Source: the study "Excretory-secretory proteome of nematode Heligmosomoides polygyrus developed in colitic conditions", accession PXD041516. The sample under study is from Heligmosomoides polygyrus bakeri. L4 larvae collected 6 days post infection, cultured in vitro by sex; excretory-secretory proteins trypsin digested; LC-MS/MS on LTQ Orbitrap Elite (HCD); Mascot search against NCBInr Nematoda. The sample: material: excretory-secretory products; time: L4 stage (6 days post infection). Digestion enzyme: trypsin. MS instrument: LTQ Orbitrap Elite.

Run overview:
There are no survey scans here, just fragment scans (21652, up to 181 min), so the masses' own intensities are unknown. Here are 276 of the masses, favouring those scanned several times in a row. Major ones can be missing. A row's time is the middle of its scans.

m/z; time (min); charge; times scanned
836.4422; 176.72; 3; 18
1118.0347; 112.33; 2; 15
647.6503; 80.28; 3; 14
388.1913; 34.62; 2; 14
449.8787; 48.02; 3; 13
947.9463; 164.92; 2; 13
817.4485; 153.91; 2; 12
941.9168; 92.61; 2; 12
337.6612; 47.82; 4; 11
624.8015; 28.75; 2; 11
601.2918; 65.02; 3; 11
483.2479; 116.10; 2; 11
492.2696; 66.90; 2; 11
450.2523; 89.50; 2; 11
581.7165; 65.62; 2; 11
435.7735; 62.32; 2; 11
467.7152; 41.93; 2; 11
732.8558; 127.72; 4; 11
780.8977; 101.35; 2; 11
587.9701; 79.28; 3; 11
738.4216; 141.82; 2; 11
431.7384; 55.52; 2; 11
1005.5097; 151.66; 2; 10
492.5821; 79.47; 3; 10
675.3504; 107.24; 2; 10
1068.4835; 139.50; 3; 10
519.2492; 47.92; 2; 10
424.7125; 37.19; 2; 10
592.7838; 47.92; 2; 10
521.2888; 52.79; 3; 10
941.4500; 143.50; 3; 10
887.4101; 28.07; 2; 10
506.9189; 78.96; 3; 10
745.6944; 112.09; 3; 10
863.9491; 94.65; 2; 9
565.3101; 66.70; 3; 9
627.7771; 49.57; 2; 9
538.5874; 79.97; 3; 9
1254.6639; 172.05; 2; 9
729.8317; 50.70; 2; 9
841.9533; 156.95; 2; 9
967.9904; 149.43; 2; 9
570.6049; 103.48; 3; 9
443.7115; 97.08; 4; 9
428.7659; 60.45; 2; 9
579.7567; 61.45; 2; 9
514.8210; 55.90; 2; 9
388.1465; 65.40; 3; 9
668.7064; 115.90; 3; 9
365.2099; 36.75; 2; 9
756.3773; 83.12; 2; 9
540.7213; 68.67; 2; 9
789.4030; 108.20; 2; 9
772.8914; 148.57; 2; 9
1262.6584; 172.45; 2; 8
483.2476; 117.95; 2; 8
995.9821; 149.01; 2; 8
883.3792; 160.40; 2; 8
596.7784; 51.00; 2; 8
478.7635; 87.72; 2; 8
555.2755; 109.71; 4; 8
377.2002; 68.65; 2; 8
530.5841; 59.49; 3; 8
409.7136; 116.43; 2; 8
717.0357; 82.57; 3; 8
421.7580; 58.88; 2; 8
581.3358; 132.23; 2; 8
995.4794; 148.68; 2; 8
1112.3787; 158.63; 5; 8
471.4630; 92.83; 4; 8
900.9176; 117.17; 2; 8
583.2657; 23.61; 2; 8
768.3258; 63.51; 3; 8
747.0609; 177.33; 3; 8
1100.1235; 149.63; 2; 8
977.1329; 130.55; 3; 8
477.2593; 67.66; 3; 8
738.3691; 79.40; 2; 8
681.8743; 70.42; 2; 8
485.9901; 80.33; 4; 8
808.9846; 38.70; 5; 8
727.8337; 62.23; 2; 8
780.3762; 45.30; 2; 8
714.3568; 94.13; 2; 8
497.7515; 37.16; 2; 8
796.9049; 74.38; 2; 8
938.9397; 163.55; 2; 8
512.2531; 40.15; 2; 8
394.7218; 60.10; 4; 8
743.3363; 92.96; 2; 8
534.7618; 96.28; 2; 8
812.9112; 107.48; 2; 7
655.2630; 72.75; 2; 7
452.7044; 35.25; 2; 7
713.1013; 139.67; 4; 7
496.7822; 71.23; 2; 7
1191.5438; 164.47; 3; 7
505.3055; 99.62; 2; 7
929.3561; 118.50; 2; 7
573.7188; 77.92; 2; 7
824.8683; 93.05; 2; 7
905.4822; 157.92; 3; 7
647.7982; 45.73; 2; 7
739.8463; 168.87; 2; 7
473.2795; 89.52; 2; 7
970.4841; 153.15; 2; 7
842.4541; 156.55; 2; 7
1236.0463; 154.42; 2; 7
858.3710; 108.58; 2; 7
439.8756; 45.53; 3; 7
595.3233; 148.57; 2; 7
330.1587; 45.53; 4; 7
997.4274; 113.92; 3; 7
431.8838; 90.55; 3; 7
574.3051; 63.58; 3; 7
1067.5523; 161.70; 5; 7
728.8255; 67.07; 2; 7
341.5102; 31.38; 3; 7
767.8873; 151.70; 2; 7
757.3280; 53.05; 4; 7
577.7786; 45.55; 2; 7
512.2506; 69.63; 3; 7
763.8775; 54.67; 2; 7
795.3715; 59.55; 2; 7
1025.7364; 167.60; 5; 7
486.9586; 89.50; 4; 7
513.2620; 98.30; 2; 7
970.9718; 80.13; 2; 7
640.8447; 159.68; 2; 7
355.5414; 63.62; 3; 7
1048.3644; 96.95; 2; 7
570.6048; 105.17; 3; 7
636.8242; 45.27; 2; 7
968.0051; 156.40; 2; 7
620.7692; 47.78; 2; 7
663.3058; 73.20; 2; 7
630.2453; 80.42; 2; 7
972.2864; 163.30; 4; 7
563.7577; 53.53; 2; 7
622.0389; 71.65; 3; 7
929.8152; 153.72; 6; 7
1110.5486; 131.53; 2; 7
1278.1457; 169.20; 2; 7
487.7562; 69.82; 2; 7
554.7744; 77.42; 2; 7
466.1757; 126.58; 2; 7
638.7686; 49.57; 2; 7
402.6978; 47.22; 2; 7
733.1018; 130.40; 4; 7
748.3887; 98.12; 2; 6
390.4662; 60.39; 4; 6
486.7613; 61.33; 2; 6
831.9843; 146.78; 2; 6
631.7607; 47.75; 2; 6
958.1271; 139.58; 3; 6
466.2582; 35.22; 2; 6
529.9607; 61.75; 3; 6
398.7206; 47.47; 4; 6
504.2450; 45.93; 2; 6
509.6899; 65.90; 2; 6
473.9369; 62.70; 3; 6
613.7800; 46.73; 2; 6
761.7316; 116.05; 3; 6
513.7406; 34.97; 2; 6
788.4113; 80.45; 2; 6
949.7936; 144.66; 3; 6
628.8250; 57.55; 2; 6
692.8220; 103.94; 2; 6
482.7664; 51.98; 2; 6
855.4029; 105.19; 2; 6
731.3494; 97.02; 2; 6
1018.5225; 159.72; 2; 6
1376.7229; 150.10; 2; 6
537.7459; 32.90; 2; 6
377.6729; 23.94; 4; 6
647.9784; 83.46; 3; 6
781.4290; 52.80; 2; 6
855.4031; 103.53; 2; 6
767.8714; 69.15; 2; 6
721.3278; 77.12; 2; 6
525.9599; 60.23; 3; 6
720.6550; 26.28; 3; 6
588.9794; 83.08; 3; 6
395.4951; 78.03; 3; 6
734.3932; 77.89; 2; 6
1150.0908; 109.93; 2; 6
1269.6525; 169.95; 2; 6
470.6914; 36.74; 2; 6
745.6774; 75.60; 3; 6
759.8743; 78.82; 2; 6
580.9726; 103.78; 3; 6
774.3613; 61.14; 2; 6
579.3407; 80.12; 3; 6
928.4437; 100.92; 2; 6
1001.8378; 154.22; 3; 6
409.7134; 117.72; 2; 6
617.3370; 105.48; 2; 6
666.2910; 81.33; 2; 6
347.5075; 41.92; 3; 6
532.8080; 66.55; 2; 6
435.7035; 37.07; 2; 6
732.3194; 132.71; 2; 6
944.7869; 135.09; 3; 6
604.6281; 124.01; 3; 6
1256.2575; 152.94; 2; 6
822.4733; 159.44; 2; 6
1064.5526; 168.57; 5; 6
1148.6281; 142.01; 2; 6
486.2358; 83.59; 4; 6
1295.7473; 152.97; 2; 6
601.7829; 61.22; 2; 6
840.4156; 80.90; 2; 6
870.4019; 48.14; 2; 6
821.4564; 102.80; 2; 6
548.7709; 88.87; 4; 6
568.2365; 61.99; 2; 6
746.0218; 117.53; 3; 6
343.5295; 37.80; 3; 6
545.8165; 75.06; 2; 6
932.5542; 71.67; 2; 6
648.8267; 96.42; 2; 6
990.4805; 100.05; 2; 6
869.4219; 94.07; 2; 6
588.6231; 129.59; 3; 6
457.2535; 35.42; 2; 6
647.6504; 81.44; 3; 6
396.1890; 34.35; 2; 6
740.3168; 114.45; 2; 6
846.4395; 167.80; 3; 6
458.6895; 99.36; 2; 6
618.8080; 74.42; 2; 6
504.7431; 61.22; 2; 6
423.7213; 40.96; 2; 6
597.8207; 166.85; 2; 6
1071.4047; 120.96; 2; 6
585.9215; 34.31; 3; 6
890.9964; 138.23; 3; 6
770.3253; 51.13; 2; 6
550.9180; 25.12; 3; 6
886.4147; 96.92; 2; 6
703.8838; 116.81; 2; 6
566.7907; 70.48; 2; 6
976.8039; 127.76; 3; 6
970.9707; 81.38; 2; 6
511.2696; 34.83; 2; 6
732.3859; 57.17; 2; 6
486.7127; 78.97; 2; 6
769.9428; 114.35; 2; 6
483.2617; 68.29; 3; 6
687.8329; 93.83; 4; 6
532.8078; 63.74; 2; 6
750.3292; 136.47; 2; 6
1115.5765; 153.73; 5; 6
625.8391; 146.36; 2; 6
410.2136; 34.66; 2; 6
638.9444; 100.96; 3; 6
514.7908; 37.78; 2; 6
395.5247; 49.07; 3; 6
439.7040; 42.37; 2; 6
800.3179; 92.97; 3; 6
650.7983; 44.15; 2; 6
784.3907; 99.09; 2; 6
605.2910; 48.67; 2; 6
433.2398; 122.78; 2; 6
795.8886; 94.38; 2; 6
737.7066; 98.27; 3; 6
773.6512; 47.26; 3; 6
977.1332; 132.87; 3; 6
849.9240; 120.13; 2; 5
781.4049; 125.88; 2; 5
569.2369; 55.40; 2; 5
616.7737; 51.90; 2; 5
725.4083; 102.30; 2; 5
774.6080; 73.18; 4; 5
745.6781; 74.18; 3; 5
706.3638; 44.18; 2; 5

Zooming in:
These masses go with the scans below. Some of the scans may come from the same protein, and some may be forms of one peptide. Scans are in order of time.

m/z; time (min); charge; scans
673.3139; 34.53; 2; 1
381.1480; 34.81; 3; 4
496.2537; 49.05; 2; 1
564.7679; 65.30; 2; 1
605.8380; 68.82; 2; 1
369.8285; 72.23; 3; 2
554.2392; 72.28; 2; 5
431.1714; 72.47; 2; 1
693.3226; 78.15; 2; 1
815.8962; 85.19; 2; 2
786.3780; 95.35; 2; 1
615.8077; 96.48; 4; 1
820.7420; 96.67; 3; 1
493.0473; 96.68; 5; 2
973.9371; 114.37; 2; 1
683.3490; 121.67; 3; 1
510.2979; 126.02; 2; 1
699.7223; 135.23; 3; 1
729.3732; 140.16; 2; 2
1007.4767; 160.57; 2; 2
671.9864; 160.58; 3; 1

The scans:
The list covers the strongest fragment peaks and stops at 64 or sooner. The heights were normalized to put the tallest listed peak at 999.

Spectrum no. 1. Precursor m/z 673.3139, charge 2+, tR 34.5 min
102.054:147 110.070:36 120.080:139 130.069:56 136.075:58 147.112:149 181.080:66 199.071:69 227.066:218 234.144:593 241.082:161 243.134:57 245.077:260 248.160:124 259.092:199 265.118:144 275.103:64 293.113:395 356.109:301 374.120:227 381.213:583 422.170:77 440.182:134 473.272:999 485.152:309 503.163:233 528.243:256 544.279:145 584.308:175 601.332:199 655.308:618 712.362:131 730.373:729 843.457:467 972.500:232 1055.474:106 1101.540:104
Annotation: y1 +K (147.11) | y2 +T (248.16) | y4 +PQ (473.27) | y5 +Q (601.33) | y6 +E (730.37) | y7 +I (843.46) | y8 +E (972.50) | y9 +E (1101.54) | b2 +ED (245.08) | b3 +E (374.12) | b4 +E (503.16) | y5-NH3 (584.31) | y6-H2O (712.36) | b2-H2O (227.07) | b3-H2O (356.11) | b4-H2O (485.15) | a1 (102.05) | int. EE-H2O (241.08) | int. EI (243.13) | int. EE (259.09)
Interpretation: EDEEIEQPQTK [90%]

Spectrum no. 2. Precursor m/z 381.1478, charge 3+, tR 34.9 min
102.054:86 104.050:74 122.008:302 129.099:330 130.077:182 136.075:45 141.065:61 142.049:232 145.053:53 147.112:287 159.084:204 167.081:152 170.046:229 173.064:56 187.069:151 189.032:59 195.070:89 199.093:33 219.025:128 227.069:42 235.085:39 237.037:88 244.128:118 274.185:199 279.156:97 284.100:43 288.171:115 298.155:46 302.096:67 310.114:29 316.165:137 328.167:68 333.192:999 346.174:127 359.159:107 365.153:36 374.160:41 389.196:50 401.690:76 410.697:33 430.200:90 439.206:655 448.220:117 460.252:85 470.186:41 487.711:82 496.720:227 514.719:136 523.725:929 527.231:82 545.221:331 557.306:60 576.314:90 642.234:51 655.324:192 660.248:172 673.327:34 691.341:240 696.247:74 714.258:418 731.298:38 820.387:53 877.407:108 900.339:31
Annotation: none
Interpretation: unassigned

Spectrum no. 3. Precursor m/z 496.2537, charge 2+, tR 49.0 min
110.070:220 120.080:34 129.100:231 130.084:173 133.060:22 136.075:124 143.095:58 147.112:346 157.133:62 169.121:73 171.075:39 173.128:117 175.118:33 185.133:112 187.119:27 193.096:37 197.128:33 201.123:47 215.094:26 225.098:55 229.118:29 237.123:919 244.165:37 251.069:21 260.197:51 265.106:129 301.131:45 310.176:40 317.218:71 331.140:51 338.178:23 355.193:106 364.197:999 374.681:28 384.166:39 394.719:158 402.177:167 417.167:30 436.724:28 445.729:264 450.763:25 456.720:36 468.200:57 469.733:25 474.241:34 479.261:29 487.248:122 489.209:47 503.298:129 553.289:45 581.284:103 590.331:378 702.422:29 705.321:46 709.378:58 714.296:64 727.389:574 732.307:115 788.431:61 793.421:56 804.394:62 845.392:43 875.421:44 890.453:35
Annotation: y1 +K (147.11) | y2 +I (260.20) | y3 +G (317.22) | y4 +W (503.30) | y5 +S (590.33) | y6 +H (727.39) | y6^2 (364.20) | y7 +Y (890.45) | y7^2 (445.73) | b3 +TYH (402.18) | b4 +S (489.21) | b6 +WG (732.31) | b7 +I (845.39) | y6-H2O (709.38) | y6-H2O^2 (355.19) | y7-H2O^2 (436.72) | b3-H2O (384.17) | b6-H2O (714.30) | a2 (237.12) | p-H2O^2 (487.25) | int. HS (225.10) | int. YH (301.13) | int. SWG (331.14) | int. HSWG (468.20) | imm. H (110.07) | imm. Y (136.08)
Interpretation: TYHSWGIK [99%]

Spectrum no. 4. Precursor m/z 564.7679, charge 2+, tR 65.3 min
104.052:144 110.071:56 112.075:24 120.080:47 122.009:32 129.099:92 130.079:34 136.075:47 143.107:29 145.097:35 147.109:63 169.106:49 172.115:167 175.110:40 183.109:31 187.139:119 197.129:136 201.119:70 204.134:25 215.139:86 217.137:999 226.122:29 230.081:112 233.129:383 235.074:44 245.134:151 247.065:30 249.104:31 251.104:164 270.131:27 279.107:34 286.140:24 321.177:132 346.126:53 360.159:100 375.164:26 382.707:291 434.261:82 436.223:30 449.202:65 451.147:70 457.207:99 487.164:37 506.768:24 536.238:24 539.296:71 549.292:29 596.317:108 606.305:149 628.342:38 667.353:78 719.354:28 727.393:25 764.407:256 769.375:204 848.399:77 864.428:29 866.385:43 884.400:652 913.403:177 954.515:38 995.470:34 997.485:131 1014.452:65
Annotation: y3 +SSK (321.18) | y4 +I (434.26) | y5 +D (549.29) | y6 +G (606.31) | y7 +Y (769.38) | y8 +D (884.40) | y9 +I (997.49) | b2 +MI (245.13) | b3 +D (360.16) | y8-H2O (866.39) | a2 (217.14) | int. GDI (286.14) | int. IDYG (449.20) | int. DYGD (451.15) | imm. M (104.05) | imm. Y (136.08)
Interpretation: MIDYGDISSK [99%]

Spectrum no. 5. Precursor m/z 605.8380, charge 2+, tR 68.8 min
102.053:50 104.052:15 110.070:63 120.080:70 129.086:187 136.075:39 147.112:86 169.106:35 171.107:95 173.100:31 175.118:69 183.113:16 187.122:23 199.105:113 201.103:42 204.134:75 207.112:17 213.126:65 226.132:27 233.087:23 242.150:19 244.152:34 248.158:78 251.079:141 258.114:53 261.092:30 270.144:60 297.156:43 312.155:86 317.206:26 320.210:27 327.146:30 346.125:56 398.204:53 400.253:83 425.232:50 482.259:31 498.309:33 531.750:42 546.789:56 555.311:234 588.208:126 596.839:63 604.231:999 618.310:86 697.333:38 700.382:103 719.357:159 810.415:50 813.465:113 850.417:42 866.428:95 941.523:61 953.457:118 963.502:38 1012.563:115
Annotation: y1 +K (147.11) | y2 +T (248.16) | y4 +HL (498.31) | y6 +AM (700.38) | y7 +L (813.47) | y8 +Q (941.52) | y9 +A (1012.56) | y10^2 +P (555.31) | b2 +TP (199.11) | b3 +A (270.14) | b4 +Q (398.20) | b8 (850.42) | b9 +L (963.50) | b9^2 (482.26) | y10-NH3^2 (546.79) | a3 (242.15) | p-H2O^2 (596.84) | int. PAQ (297.16) | imm. M (104.05) | imm. H (110.07)
Interpretation: TPAQLAMHLTK [90%]

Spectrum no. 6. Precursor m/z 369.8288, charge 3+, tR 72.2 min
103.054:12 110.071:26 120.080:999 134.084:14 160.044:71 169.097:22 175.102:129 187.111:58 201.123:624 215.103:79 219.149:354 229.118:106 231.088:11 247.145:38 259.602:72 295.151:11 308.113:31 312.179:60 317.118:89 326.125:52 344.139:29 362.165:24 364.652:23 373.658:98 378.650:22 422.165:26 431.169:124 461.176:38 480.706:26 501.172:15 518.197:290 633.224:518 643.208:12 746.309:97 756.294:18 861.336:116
Annotation: y2 +HR (312.18) | y3 +C(mmts) (461.18) | y4 +G (518.20) | y4^2 (259.60) | y5 +D (633.22) | y5^2 (317.12) | y6 +L (746.31) | y6^2 (373.66) | y7 +D (861.34) | y7^2 (431.17) | y8^2 +V (480.71) | b2 +FV (247.15) | y2-NH3 (295.15) | y4-NH3 (501.17) | y5-H2O^2 (308.11) | y6-H2O^2 (364.65) | y7-H2O^2 (422.17) | a2 (219.15) | int. DL-CO (201.12) | int. VD (215.10) | int. DL (229.12) | imm. H (110.07) | imm. F (120.08)
Interpretation: FVDLDGC(mmts)HR [99%]

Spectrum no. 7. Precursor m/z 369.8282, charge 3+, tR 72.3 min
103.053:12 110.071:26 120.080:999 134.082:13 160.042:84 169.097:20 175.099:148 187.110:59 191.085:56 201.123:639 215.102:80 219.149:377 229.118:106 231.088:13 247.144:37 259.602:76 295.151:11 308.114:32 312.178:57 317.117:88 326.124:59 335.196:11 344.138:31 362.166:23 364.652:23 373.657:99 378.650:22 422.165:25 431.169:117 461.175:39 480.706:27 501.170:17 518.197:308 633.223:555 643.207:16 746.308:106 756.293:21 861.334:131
Same precursor as scan 6 and at about the same time. Shared peaks include that scan's y4^2, y5, y5^2, y6, y6^2, y7, y7^2 and y8^2.
Annotation: y2 +HR (312.18) | y3 +C(mmts) (461.18) | y3^2 (231.09) | y4 +G (518.20) | y4^2 (259.60) | y5 +D (633.22) | y5^2 (317.12) | y6 +L (746.31) | y6^2 (373.66) | y7 +D (861.33) | y7^2 (431.17) | y8^2 +V (480.71) | b2 +FV (247.14) | y2-NH3 (295.15) | y4-NH3 (501.17) | y5-H2O^2 (308.11) | y6-H2O^2 (364.65) | y7-H2O^2 (422.17) | a2 (219.15) | int. DL-CO (201.12) | int. VD (215.10) | int. DL (229.12) | imm. H (110.07) | imm. F (120.08)
Interpretation: FVDLDGC(mmts)HR [99%]

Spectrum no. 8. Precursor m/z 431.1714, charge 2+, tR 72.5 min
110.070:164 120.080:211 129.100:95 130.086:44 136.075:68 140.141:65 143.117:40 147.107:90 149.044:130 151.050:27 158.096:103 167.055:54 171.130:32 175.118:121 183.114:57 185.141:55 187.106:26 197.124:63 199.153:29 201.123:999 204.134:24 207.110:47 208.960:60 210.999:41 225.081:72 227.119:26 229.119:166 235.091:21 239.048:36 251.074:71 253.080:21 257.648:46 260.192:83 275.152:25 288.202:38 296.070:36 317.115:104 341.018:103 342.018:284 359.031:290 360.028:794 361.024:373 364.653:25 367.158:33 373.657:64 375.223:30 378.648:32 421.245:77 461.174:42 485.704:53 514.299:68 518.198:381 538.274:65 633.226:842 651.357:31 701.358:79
Compared with scan 7, this peptide measures about 246.13 Da lighter. Shared peaks include scan 7's y3, y4, y5, y5^2 and y6^2.
Annotation: y1 +R (175.12) | y3 +C(mmts)H (461.17) | y4 +G (518.20) | y5 +D (633.23) | y5^2 (317.12) | y6^2 +L (373.66) | b2 +DL (229.12) | y6-H2O^2 (364.65) | a2 (201.12) | imm. H (110.07)
Interpretation: DLDGC(mmts)HR [98%]

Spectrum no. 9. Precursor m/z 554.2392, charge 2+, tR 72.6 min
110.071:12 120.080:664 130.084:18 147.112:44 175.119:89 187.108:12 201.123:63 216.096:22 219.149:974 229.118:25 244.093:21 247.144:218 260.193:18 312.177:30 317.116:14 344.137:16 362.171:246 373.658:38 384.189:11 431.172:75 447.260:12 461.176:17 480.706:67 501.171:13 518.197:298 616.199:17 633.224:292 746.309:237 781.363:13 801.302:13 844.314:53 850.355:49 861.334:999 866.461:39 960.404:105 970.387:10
Same neutral mass as scan 6, at another charge and at about the same time. Recurring here: scan 6's y4, y5, y5^2, y6, y6^2, y7, y7^2 and y8^2.
Annotation: y1 +R (175.12) | y2 +H (312.18) | y3 +C(mmts) (461.18) | y4 +G (518.20) | y5 +D (633.22) | y5^2 (317.12) | y6 +L (746.31) | y6^2 (373.66) | y7 +D (861.33) | y7^2 (431.17) | y8 +V (960.40) | y8^2 (480.71) | b2 +FV (247.14) | b3 +D (362.17) | y4-NH3 (501.17) | y5-NH3 (616.20) | y7-NH3 (844.31) | a2 (219.15) | int. DL-CO (201.12) | int. DL (229.12) | imm. H (110.07) | imm. F (120.08)
Interpretation: FVDLDGC(mmts)HR [99%]

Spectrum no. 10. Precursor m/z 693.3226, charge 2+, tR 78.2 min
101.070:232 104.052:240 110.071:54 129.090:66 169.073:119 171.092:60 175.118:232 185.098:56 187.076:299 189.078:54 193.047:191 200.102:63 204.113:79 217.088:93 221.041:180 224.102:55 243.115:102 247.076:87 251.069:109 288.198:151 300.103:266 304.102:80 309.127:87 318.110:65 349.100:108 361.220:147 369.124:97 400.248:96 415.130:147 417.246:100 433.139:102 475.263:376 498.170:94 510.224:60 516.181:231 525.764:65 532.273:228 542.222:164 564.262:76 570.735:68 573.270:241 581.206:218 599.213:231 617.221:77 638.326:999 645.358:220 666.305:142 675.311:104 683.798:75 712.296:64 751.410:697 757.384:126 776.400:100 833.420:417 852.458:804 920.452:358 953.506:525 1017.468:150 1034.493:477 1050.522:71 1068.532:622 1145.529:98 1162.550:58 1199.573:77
Annotation: y1 +R (175.12) | y3 +SV (361.22) | y4 +N (475.26) | y5 +Y (638.33) | y6 +L (751.41) | y7 +T (852.46) | y8 +T (953.51) | y9 +D (1068.53) | y10 +M (1199.57) | b3 +EGM (318.11) | b4 +D (433.14) | y9-H2O (1050.52) | y9-H2O^2 (525.76) | b3-H2O (300.10) | b4-H2O (415.13) | b5-H2O (516.18) | b6-H2O (617.22) | int. MD (247.08) | imm. M (104.05)
Interpretation: EGMDTTLYNSVR [99%]
Likely interfering peptide: C(mmts)AQNSGMIDELR, charge 2, m/z 691.80; its peaks: b2 (221.04) | b3 (349.10) | y3 (417.25) | y4 (532.27) | y5 (645.36) | y6 (776.40) | y7 (833.42) | y8 (920.45) | y9 (1034.49) | y10 (1162.55)

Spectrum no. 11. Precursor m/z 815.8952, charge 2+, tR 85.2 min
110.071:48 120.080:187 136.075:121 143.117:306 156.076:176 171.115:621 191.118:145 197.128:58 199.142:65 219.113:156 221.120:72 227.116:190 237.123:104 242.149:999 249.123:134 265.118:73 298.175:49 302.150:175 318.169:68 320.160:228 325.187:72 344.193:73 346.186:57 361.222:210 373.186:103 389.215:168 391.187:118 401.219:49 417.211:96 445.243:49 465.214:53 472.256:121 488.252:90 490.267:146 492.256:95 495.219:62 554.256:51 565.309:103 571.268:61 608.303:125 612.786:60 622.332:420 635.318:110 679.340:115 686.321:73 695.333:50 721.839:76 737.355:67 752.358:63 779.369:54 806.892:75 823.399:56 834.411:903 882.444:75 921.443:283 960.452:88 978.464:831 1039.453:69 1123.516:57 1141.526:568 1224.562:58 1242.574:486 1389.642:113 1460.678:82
Annotation: y1 +H (156.08) | y2 +A (227.12) | y5 +PQI (565.31) | y6 +G (622.33) | y7 +D (737.36) | y8 +P (834.41) | y9 +S (921.44) | y10 +G (978.46) | y11 +Y (1141.53) | y11^2 (571.27) | y12 +T (1242.57) | y13 +F (1389.64) | y13^2 (695.33) | y14 +A (1460.68) | b2 +AV (171.12) | b3 +A (242.15) | b4 +F (389.22) | b5 +T (490.27) | y10-H2O (960.45) | y11-H2O (1123.52) | y12-H2O (1224.56) | y12-H2O^2 (612.79) | y13-H2O^2 (686.32) | y14-H2O^2 (721.84) | b5-H2O (472.26) | b6-H2O (635.32) | b8-H2O (779.37) | a2 (143.12) | a4 (361.22) | p-H2O^2 (806.89) | int. AF-CO (191.12) | int. AF (219.11) | int. TY-CO (237.12) | int. FT (249.12) | int. TY (265.12) | int. AFT-H2O (302.15) | int. AFT (320.16) | int. PDGPQ (495.22) | int. PDGPQI (608.30) | imm. H (110.07) | imm. F (120.08) | imm. Y (136.08)
Interpretation: AVAFTYGSPDGPQIAH [99%]

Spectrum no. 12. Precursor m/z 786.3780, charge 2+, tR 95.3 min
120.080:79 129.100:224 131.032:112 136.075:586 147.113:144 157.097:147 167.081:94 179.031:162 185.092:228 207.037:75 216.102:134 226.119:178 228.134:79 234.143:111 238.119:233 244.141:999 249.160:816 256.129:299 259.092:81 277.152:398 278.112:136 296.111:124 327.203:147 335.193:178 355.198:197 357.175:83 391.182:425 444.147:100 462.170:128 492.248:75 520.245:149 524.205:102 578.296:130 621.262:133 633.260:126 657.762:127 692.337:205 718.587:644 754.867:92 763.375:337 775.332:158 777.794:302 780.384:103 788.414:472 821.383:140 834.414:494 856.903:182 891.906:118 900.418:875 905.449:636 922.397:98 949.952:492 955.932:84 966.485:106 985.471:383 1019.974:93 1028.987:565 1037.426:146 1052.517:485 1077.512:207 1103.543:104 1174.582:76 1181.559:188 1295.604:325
Annotation: y1 +K (147.11) | y2 +S (234.14) | y3 +T (335.19) | y5 +GW (578.30) | y6 +N (692.34) | y7 +A (763.38) | y8 +A (834.41) | y9 +A (905.45) | y10 +F (1052.52) | y11 +E (1181.56) | y12 +N (1295.60) | b2 +YL (277.15) | b4 +NE (520.25) | a2 (249.16) | a4 (492.25) | int. LNE (357.18) | imm. F (120.08) | imm. Y (136.08)
Interpretation: YLNEFAAANGWTSK [99%]

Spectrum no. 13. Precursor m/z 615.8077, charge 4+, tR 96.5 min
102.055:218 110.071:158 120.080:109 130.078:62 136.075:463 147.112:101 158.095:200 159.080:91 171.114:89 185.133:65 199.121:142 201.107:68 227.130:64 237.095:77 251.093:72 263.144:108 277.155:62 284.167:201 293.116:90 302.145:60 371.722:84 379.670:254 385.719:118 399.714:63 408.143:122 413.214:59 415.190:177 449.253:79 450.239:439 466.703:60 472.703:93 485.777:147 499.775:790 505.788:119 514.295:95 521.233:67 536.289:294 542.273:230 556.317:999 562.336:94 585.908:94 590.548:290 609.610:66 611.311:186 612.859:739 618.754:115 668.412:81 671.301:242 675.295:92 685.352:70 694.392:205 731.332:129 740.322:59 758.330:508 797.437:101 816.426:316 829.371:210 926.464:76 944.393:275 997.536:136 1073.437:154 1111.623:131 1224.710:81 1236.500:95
Annotation: y1 +K (147.11) | y3 +EH (413.21) | y5 +EE (671.30) | y6 +S (758.33) | y6^2 (379.67) | y7 +A (829.37) | y7^2 (415.19) | y8 +D (944.39) | y8^2 (472.70) | y9 +E (1073.44) | y10 +Y (1236.50) | y10^2 (618.75) | y11^2 +L (675.30) | y20^4 (590.55) | b7^2 (385.72) | b8^2 +E (450.24) | b9^2 +V (499.78) | b10 +I (1111.62) | b10^2 (556.32) | b11 +L (1224.71) | b11^2 (612.86) | b12^2 +Y (694.39) | b14^2 +ED (816.43) | y6-H2O (740.32) | a2 (171.11) | p-H2O^4 (611.31) | int. LY (277.16) | int. YE (293.12) | int. YED (408.14) | imm. E (102.06) | imm. H (110.07) | imm. Y (136.08)
Interpretation: TPAHLLHEVILYEDASEEEHK [99%]

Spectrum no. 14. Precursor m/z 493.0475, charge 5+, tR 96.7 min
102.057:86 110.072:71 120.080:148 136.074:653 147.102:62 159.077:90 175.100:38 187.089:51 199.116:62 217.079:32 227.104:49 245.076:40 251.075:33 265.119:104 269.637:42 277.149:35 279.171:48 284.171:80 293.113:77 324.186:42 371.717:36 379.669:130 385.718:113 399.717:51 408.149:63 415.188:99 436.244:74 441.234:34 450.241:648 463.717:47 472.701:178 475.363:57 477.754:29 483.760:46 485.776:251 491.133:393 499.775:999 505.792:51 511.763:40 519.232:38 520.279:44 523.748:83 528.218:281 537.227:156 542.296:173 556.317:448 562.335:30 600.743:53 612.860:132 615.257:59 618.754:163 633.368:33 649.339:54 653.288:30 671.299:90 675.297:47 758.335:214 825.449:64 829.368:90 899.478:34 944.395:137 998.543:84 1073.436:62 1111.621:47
Annotation: y2 +HK (284.17) | y5 +EEE (671.30) | y6 +S (758.34) | y6^2 (379.67) | y7 +A (829.37) | y7^2 (415.19) | y8 +D (944.40) | y8^2 (472.70) | y9 +E (1073.44) | y9^2 (537.23) | y10^2 +Y (618.75) | y11^2 +L (675.30) | b6 (633.37) | b7^2 +H (385.72) | b8 +E (899.48) | b8^2 (450.24) | b9 +V (998.54) | b9^2 (499.78) | b10 +I (1111.62) | b10^2 (556.32) | b11^2 +L (612.86) | y5-H2O (653.29) | y9-H2O^2 (528.22) | b8-H2O^2 (441.23) | int. AS (159.08) | int. ED (245.08) | int. YE-CO (265.12) | int. YE (293.11) | imm. H (110.07) | imm. Y (136.07)
Interpretation: TPAHLLHEVILYEDASEEEHK isolated at M+1 [99%]

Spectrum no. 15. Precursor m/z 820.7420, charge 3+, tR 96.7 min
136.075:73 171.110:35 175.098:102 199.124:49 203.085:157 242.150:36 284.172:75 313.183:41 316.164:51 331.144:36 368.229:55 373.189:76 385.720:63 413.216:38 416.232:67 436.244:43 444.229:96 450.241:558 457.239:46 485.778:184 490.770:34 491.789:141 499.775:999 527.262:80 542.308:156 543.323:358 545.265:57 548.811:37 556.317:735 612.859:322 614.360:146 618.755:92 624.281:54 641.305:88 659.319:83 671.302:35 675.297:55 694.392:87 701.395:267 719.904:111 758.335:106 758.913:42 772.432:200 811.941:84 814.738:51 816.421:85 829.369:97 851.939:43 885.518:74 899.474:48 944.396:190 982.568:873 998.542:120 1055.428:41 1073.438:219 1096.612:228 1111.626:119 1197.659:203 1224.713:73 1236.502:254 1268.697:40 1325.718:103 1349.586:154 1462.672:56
Same neutral mass as scan 13, at another charge and at about the same time. The peaks in common include scan 13's y5, y6, y7, y8, y9, y10, y10^2 and y11^2.
Annotation: y2 +HK (284.17) | y3 +E (413.22) | y5 +EE (671.30) | y6 +S (758.34) | y7 +A (829.37) | y8 +D (944.40) | y9 +E (1073.44) | y10 +Y (1236.50) | y10^2 (618.76) | y11 +L (1349.59) | y11^2 (675.30) | y12 +I (1462.67) | b7^2 (385.72) | b8 +E (899.47) | b8^2 (450.24) | b9 +V (998.54) | b9^2 (499.78) | b10 +I (1111.63) | b10^2 (556.32) | b11 +L (1224.71) | b11^2 (612.86) | b12^2 +Y (694.39) | b13^2 +E (758.91) | b14^2 +D (816.42) | b15^2 +A (851.94) | y9-H2O (1055.43) | b9-H2O^2 (490.77) | a3 (242.15) | p-H2O^3 (814.74) | imm. Y (136.08)
Interpretation: TPAHLLHEVILYEDASEEEHK [99%]

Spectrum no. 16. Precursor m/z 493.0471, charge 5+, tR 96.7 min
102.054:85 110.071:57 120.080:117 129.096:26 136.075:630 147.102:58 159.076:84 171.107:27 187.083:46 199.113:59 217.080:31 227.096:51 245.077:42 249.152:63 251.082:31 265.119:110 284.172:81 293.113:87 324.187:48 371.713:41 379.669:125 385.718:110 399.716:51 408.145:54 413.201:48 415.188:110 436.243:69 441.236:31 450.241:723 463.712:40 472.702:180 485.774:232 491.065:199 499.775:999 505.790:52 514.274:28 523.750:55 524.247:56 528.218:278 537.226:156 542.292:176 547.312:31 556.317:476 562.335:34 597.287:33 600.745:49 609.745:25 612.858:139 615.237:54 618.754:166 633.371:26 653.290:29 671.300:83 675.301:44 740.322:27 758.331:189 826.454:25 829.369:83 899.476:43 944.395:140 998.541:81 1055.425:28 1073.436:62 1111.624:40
Annotation: y2 +HK (284.17) | y5 +EEE (671.30) | y6 +S (758.33) | y6^2 (379.67) | y7 +A (829.37) | y7^2 (415.19) | y8 +D (944.40) | y8^2 (472.70) | y9 +E (1073.44) | y9^2 (537.23) | y10^2 +Y (618.75) | y11^2 +L (675.30) | b6 (633.37) | b7^2 +H (385.72) | b8 +E (899.48) | b8^2 (450.24) | b9 +V (998.54) | b9^2 (499.78) | b10 +I (1111.62) | b10^2 (556.32) | b11^2 +L (612.86) | y4-H2O (524.25) | y5-H2O (653.29) | y6-H2O (740.32) | y9-H2O (1055.43) | y9-H2O^2 (528.22) | y10-H2O^2 (609.75) | b8-H2O^2 (441.24) | b10-H2O^2 (547.31) | int. AS (159.08) | int. SE (217.08) | int. ED (245.08) | int. YE-CO (265.12) | int. YE (293.11) | imm. E (102.05) | imm. H (110.07) | imm. Y (136.08)
Interpretation: TPAHLLHEVILYEDASEEEHK isolated at M+1 [99%]

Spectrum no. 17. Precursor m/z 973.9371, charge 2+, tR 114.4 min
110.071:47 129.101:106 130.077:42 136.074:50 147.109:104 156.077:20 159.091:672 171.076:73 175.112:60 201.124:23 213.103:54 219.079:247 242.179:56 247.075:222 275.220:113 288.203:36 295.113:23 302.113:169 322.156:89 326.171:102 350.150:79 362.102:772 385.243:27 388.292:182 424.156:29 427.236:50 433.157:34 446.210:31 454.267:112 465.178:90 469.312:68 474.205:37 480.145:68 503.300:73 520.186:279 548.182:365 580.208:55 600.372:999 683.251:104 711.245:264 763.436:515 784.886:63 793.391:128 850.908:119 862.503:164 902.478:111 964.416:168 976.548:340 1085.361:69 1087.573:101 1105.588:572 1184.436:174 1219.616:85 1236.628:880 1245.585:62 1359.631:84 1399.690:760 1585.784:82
Annotation: y3 +LKK (388.29) | y5 +PD (600.37) | y6 +Y (763.44) | y7 +V (862.50) | y8 +N (976.55) | y9 +E (1105.59) | y10 +M (1236.63) | y11 +Y (1399.69) | y12 +W (1585.78) | y12^2 (793.39) | y13^2 +D (850.91) | b2 +DM (247.08) | b3 +D (362.10) | b4 +W (548.18) | b5 +Y (711.25) | b8 +MEN (1085.36) | b9 +V (1184.44) | y1-H2O (129.10) | y9-H2O (1087.57) | a2 (219.08) | a4 (520.19) | a5 (683.25) | int. YM (295.11) | int. DW (302.11) | int. WY-CO (322.16) | int. PDL (326.17) | int. WY (350.15) | int. YME (424.16) | int. MDW (433.16) | int. PDLK (454.27) | int. DWY (465.18) | int. MENV (474.21) | imm. Y (136.07) | imm. W (159.09)
Interpretation: DMDWYMENVYPDLKK [99%]

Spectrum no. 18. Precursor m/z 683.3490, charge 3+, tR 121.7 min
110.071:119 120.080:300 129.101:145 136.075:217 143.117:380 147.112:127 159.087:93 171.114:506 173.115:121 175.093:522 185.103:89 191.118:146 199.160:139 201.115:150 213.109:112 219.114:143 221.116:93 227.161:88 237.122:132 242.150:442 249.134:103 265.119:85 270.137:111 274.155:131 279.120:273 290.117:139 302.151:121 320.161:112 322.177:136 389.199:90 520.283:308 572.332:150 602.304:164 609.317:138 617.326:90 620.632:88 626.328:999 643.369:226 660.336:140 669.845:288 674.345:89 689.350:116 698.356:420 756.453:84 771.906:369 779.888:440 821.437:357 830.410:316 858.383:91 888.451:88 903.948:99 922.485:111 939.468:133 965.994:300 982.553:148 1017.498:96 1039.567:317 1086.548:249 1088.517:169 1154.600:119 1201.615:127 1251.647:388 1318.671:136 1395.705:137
Compared with scan 11, the neutral mass is about 417.25 Da heavier. The peaks in common include that scan's b2 and b3. Moved by the same mass: scan 11's y5 to 982.55 (y8 here), y6 to 1039.57 (y9 here), y7 to 1154.60 (y10 here), y8 to 1251.65 (y11 here), y10 to 1395.71 (y13 here).
Annotation: y4 (572.33) | y5 +A (643.37) | y6 +I (756.45) | y8 +PQ(deam) (982.55) | y9 +G (1039.57) | y9^2 (520.28) | y10 +D (1154.60) | y11 +P (1251.65) | y11^2 (626.33) | y12^2 +S (669.85) | y13 +G (1395.71) | y13^2 (698.36) | y14^2 +Y (779.89) | y15^2 +T (830.41) | y16^2 +F (903.95) | y17^2 +A (939.47) | b2 +AV (171.11) | b3 +A (242.15) | y11-H2O^2 (617.33) | y13-H2O^2 (689.35) | a2 (143.12) | int. AF-CO (191.12) | int. AF (219.11) | int. TY-CO (237.12) | int. TY (265.12) | int. AFT-H2O (302.15) | int. AFT (320.16) | imm. H (110.07) | imm. F (120.08) | imm. Y (136.08)
Interpretation: AVAFTYGSPDGPQ(deam)IAHLFR [95%]

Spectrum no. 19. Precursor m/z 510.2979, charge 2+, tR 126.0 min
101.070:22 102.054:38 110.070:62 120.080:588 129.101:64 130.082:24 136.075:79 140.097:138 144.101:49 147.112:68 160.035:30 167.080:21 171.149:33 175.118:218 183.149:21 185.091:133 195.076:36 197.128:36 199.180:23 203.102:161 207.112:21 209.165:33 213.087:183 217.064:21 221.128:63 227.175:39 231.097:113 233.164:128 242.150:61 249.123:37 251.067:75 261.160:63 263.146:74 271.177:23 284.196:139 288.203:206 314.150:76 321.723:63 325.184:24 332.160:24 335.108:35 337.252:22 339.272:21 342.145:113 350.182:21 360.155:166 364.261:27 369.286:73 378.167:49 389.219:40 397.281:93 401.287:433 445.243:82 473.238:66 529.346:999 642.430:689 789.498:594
Annotation: y1 +R (175.12) | y2 +L (288.20) | y3 +L (401.29) | y4 +Q (529.35) | y5 +L (642.43) | y5^2 (321.72) | y6 +F (789.50) | b2 +ET (231.10) | b3 +F (378.17) | y2-NH3 (271.18) | b2-H2O (213.09) | b3-H2O (360.16) | b4-H2O (473.24) | a1 (102.05) | a2 (203.10) | int. LL-CO (199.18) | int. TF-CO (221.13) | int. LL (227.18) | int. FL-CO (233.16) | int. LQ (242.15) | int. TF (249.12) | int. FL (261.16) | int. FLQ (389.22) | imm. Q (101.07) | imm. F (120.08)
Interpretation: ETFLQLLR [99%]

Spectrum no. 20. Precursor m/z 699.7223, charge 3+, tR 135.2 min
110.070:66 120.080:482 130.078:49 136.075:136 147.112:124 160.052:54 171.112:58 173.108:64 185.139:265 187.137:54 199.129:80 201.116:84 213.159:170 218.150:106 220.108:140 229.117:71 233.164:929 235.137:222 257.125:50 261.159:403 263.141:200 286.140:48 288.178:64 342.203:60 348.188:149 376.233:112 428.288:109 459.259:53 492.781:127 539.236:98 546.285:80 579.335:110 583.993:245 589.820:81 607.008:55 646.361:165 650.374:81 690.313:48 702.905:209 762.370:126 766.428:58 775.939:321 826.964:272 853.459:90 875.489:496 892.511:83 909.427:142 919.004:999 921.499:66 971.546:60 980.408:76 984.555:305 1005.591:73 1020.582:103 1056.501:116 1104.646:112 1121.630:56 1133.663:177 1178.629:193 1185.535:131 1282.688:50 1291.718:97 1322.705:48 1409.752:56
Annotation: y1 +K (147.11) | y2 +A (218.15) | y4 +PL (428.29) | y6 +MS (646.36) | y9 +PQI (984.56) | y9^2 (492.78) | y11 +GH (1178.63) | y11^2 (589.82) | y12 +I (1291.72) | y13^2 +L (702.91) | y15^2 +TF (826.96) | y16^2 +P (875.49) | y16^3 (583.99) | y17^2 +S (919.00) | b2 +FI (261.16) | b3 +S (348.19) | b5 +PT (546.29) | a2 (233.16) | int. IG (171.11) | int. SPT (286.14) | int. PTFL (459.26) | imm. H (110.07) | imm. F (120.08)
Interpretation: FISPTFLIGHPQIMSPLAK [99%]

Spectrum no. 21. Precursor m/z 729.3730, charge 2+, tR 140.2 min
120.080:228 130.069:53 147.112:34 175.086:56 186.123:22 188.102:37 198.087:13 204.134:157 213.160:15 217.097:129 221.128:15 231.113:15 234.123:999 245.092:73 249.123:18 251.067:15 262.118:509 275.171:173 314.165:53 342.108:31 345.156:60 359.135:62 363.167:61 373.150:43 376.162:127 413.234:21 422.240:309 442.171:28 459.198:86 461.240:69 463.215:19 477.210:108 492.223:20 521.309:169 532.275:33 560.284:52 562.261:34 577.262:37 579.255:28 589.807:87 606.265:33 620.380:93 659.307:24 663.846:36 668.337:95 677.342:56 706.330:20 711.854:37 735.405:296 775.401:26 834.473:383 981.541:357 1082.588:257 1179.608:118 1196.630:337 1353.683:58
Annotation: y1 +K (147.11) | y2 +G (204.13) | y3 +A (275.17) | y4 +F (422.24) | y5 +V (521.31) | y6 +V (620.38) | y7 +D (735.41) | y8 +V (834.47) | y9 +F (981.54) | y10 +T (1082.59) | y11 +N (1196.63) | b2 +NF (262.12) | b3 +N (376.16) | b4 +T (477.21) | y2-H2O (186.12) | y11-NH3 (1179.61) | y12-NH3^2 (663.85) | b2-NH3 (245.09) | b3-NH3 (359.14) | b4-H2O (459.20) | b5-H2O (606.27) | a2 (234.12) | int. TF-CO (221.13) | int. TF-H2O (231.11) | int. TF (249.12) | int. FNT-H2O (345.16) | int. FNT (363.17) | int. FVDV (461.24) | int. TFVD (463.22) | imm. F (120.08)
Interpretation: NFNTFVDVVFAGK [99%]

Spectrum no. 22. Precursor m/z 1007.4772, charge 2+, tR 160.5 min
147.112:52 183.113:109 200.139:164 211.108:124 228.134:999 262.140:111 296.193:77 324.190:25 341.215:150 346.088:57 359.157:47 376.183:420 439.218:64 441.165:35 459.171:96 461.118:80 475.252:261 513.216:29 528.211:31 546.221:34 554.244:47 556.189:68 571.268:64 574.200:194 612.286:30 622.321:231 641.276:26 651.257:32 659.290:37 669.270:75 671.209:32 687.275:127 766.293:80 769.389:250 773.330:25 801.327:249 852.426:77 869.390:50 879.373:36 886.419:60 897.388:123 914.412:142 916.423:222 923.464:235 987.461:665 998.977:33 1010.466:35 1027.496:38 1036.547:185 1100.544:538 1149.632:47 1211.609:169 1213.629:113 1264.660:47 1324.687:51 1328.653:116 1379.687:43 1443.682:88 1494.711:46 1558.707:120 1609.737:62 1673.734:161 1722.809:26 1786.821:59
Annotation: y1 +K (147.11) | y2 +D (262.14) | y3 +N (376.18) | y4 +V (475.25) | y5 +F (622.32) | y6 +F (769.39) | y7 +M(ox) (916.42) | y8 +A (987.46) | y9 +I (1100.54) | y10 +I (1213.63) | y11 +D (1328.65) | y12 +D (1443.68) | y13 +D (1558.71) | y14 +D (1673.73) | y15 +L (1786.82) | b2 +LN (228.13) | b3 +L (341.22) | b5 +DD (571.27) | b7 +DD (801.33) | b8 +I (914.41) | b9 +I (1027.50) | y3-NH3 (359.16) | y7-CH4SO (852.43) | y8-CH4SO (923.46) | y9-CH4SO (1036.55) | y10-CH4SO (1149.63) | y11-CH4SO (1264.66) | y12-CH4SO (1379.69) | y13-CH4SO (1494.71) | y14-CH4SO (1609.74) | b2-NH3 (211.11) | b3-NH3 (324.19) | b4-NH3 (439.22) | b5-NH3 (554.24) | b6-NH3 (669.27) | b8-NH3 (897.39) | b9-NH3 (1010.47) | a2 (200.14) | a7 (773.33) | a8 (886.42) | int. DDD (346.09) | int. LDDD (459.17) | int. DDDD (461.12) | int. AM(ox)FF (513.22)
Interpretation: LNLDDDDIIAM(ox)FFVNDK [99%]

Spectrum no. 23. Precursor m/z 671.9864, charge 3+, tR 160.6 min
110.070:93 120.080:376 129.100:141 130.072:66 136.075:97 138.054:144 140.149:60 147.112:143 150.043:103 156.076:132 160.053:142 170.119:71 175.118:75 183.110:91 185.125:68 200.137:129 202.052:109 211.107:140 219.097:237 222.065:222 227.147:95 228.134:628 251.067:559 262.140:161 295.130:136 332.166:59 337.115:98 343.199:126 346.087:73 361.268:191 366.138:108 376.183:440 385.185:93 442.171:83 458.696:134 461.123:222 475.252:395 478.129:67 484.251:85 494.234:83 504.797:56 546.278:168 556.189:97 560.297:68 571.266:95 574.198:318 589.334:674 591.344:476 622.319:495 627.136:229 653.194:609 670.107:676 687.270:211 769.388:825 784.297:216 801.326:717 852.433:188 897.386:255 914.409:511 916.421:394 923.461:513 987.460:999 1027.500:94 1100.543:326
Same neutral mass as scan 22, at another charge and at about the same time. Recurring here: that scan's y2, y3, y4, y5, y6, y7, y8 and y9.
Annotation: y1 +K (147.11) | y2 +D (262.14) | y3 +N (376.18) | y4 +V (475.25) | y5 +F (622.32) | y6 +F (769.39) | y7 +M(ox) (916.42) | y8 +A (987.46) | y8^2 (494.23) | y9 +I (1100.54) | b2 +LN (228.13) | b5 +LDD (571.27) | b7 +DD (801.33) | b8 +I (914.41) | b9 +I (1027.50) | y8-CH4SO (923.46) | b2-NH3 (211.11) | b7-NH3 (784.30) | b8-NH3 (897.39) | a2 (200.14) | int. IAM(ox) (332.17) | int. DDD (346.09) | imm. F (120.08)
Interpretation: LNLDDDDIIAM(ox)FFVNDK [99%]

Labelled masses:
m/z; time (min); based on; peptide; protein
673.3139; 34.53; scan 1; EDEEIEQPQTK; TROVE domain-containing protein (A0A3P8B1H4)
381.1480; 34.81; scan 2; unknown; -
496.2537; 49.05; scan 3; TYHSWGIK; Glyco_trans_2-like domain-containing protein (A0A183GB74)
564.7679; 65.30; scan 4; MIDYGDISSK; Glyco_trans_2-like domain-containing protein (A0A183GB74)
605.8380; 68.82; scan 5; TPAQLAMHLTK; TROVE domain-containing protein (A0A3P8B1H4)
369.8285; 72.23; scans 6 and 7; FVDLDGC(mmts)HR; Nuclear disruption protein (A0A183F610)
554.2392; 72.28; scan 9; FVDLDGC(mmts)HR; Nuclear disruption protein (A0A183F610)
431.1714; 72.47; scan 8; DLDGC(mmts)HR; Nuclear disruption protein (A0A183F610)
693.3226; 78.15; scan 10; EGMDTTLYNSVR; Glyco_trans_2-like domain-containing protein (A0A183GB74)
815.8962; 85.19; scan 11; AVAFTYGSPDGPQIAH; Nuclear disruption protein (A0A183F610)
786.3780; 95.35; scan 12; YLNEFAAANGWTSK; Glyco_trans_2-like domain-containing protein (A0A183GB74)
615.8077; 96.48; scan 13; TPAHLLHEVILYEDASEEEHK; Glyco_trans_2-like domain-containing protein (A0A183GB74)
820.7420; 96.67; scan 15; TPAHLLHEVILYEDASEEEHK; Glyco_trans_2-like domain-containing protein (A0A183GB74)
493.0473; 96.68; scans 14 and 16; TPAHLLHEVILYEDASEEEHK isolated at M+1; Glyco_trans_2-like domain-containing protein (A0A183GB74)
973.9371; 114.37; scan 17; DMDWYMENVYPDLKK; Glyco_trans_2-like domain-containing protein (A0A183GB74)
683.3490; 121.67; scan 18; AVAFTYGSPDGPQ(deam)IAHLFR; Nuclear disruption protein (A0A183F610)
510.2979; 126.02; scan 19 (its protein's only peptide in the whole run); ETFLQLLR; Uncharacterized protein (A0A183G439) (rests on one peptide)
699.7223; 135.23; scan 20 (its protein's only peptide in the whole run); FISPTFLIGHPQIMSPLAK; Lysine--tRNA ligase (A0A3P7ZK18) (rests on one peptide)
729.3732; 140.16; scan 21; NFNTFVDVVFAGK; Nuclear disruption protein (A0A183F610)
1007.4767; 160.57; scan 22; LNLDDDDIIAM(ox)FFVNDK; Nuclear disruption protein (A0A183F610)
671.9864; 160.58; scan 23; LNLDDDDIIAM(ox)FFVNDK; Nuclear disruption protein (A0A183F610)

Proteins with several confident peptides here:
- Scans 1 and 5: 2 peptides of TROVE domain-containing protein (HPBE_LOCUS5746, A0A3P8B1H4). These scans cover residues 238-248 and 302-312 of its 638 residues.
- Scans 3, 4, 10, 12, 13, 14, 15, 16 and 17: 6 peptides of Glyco_trans_2-like domain-containing protein (HPBE_LOCUS19325, A0A183GB74). These scans cover residues 14-21, 83-103, 107-120, 297-308, 330-339 and 350-364 of its 374 residues.
- Scans 6, 7, 8, 9, 11, 18, 21, 22 and 23: 6 peptides of Nuclear disruption protein (HPBE_LOCUS1603, A0A183F610). These scans cover residues 6-14, 38-67 and 73-91 of its 114 residues.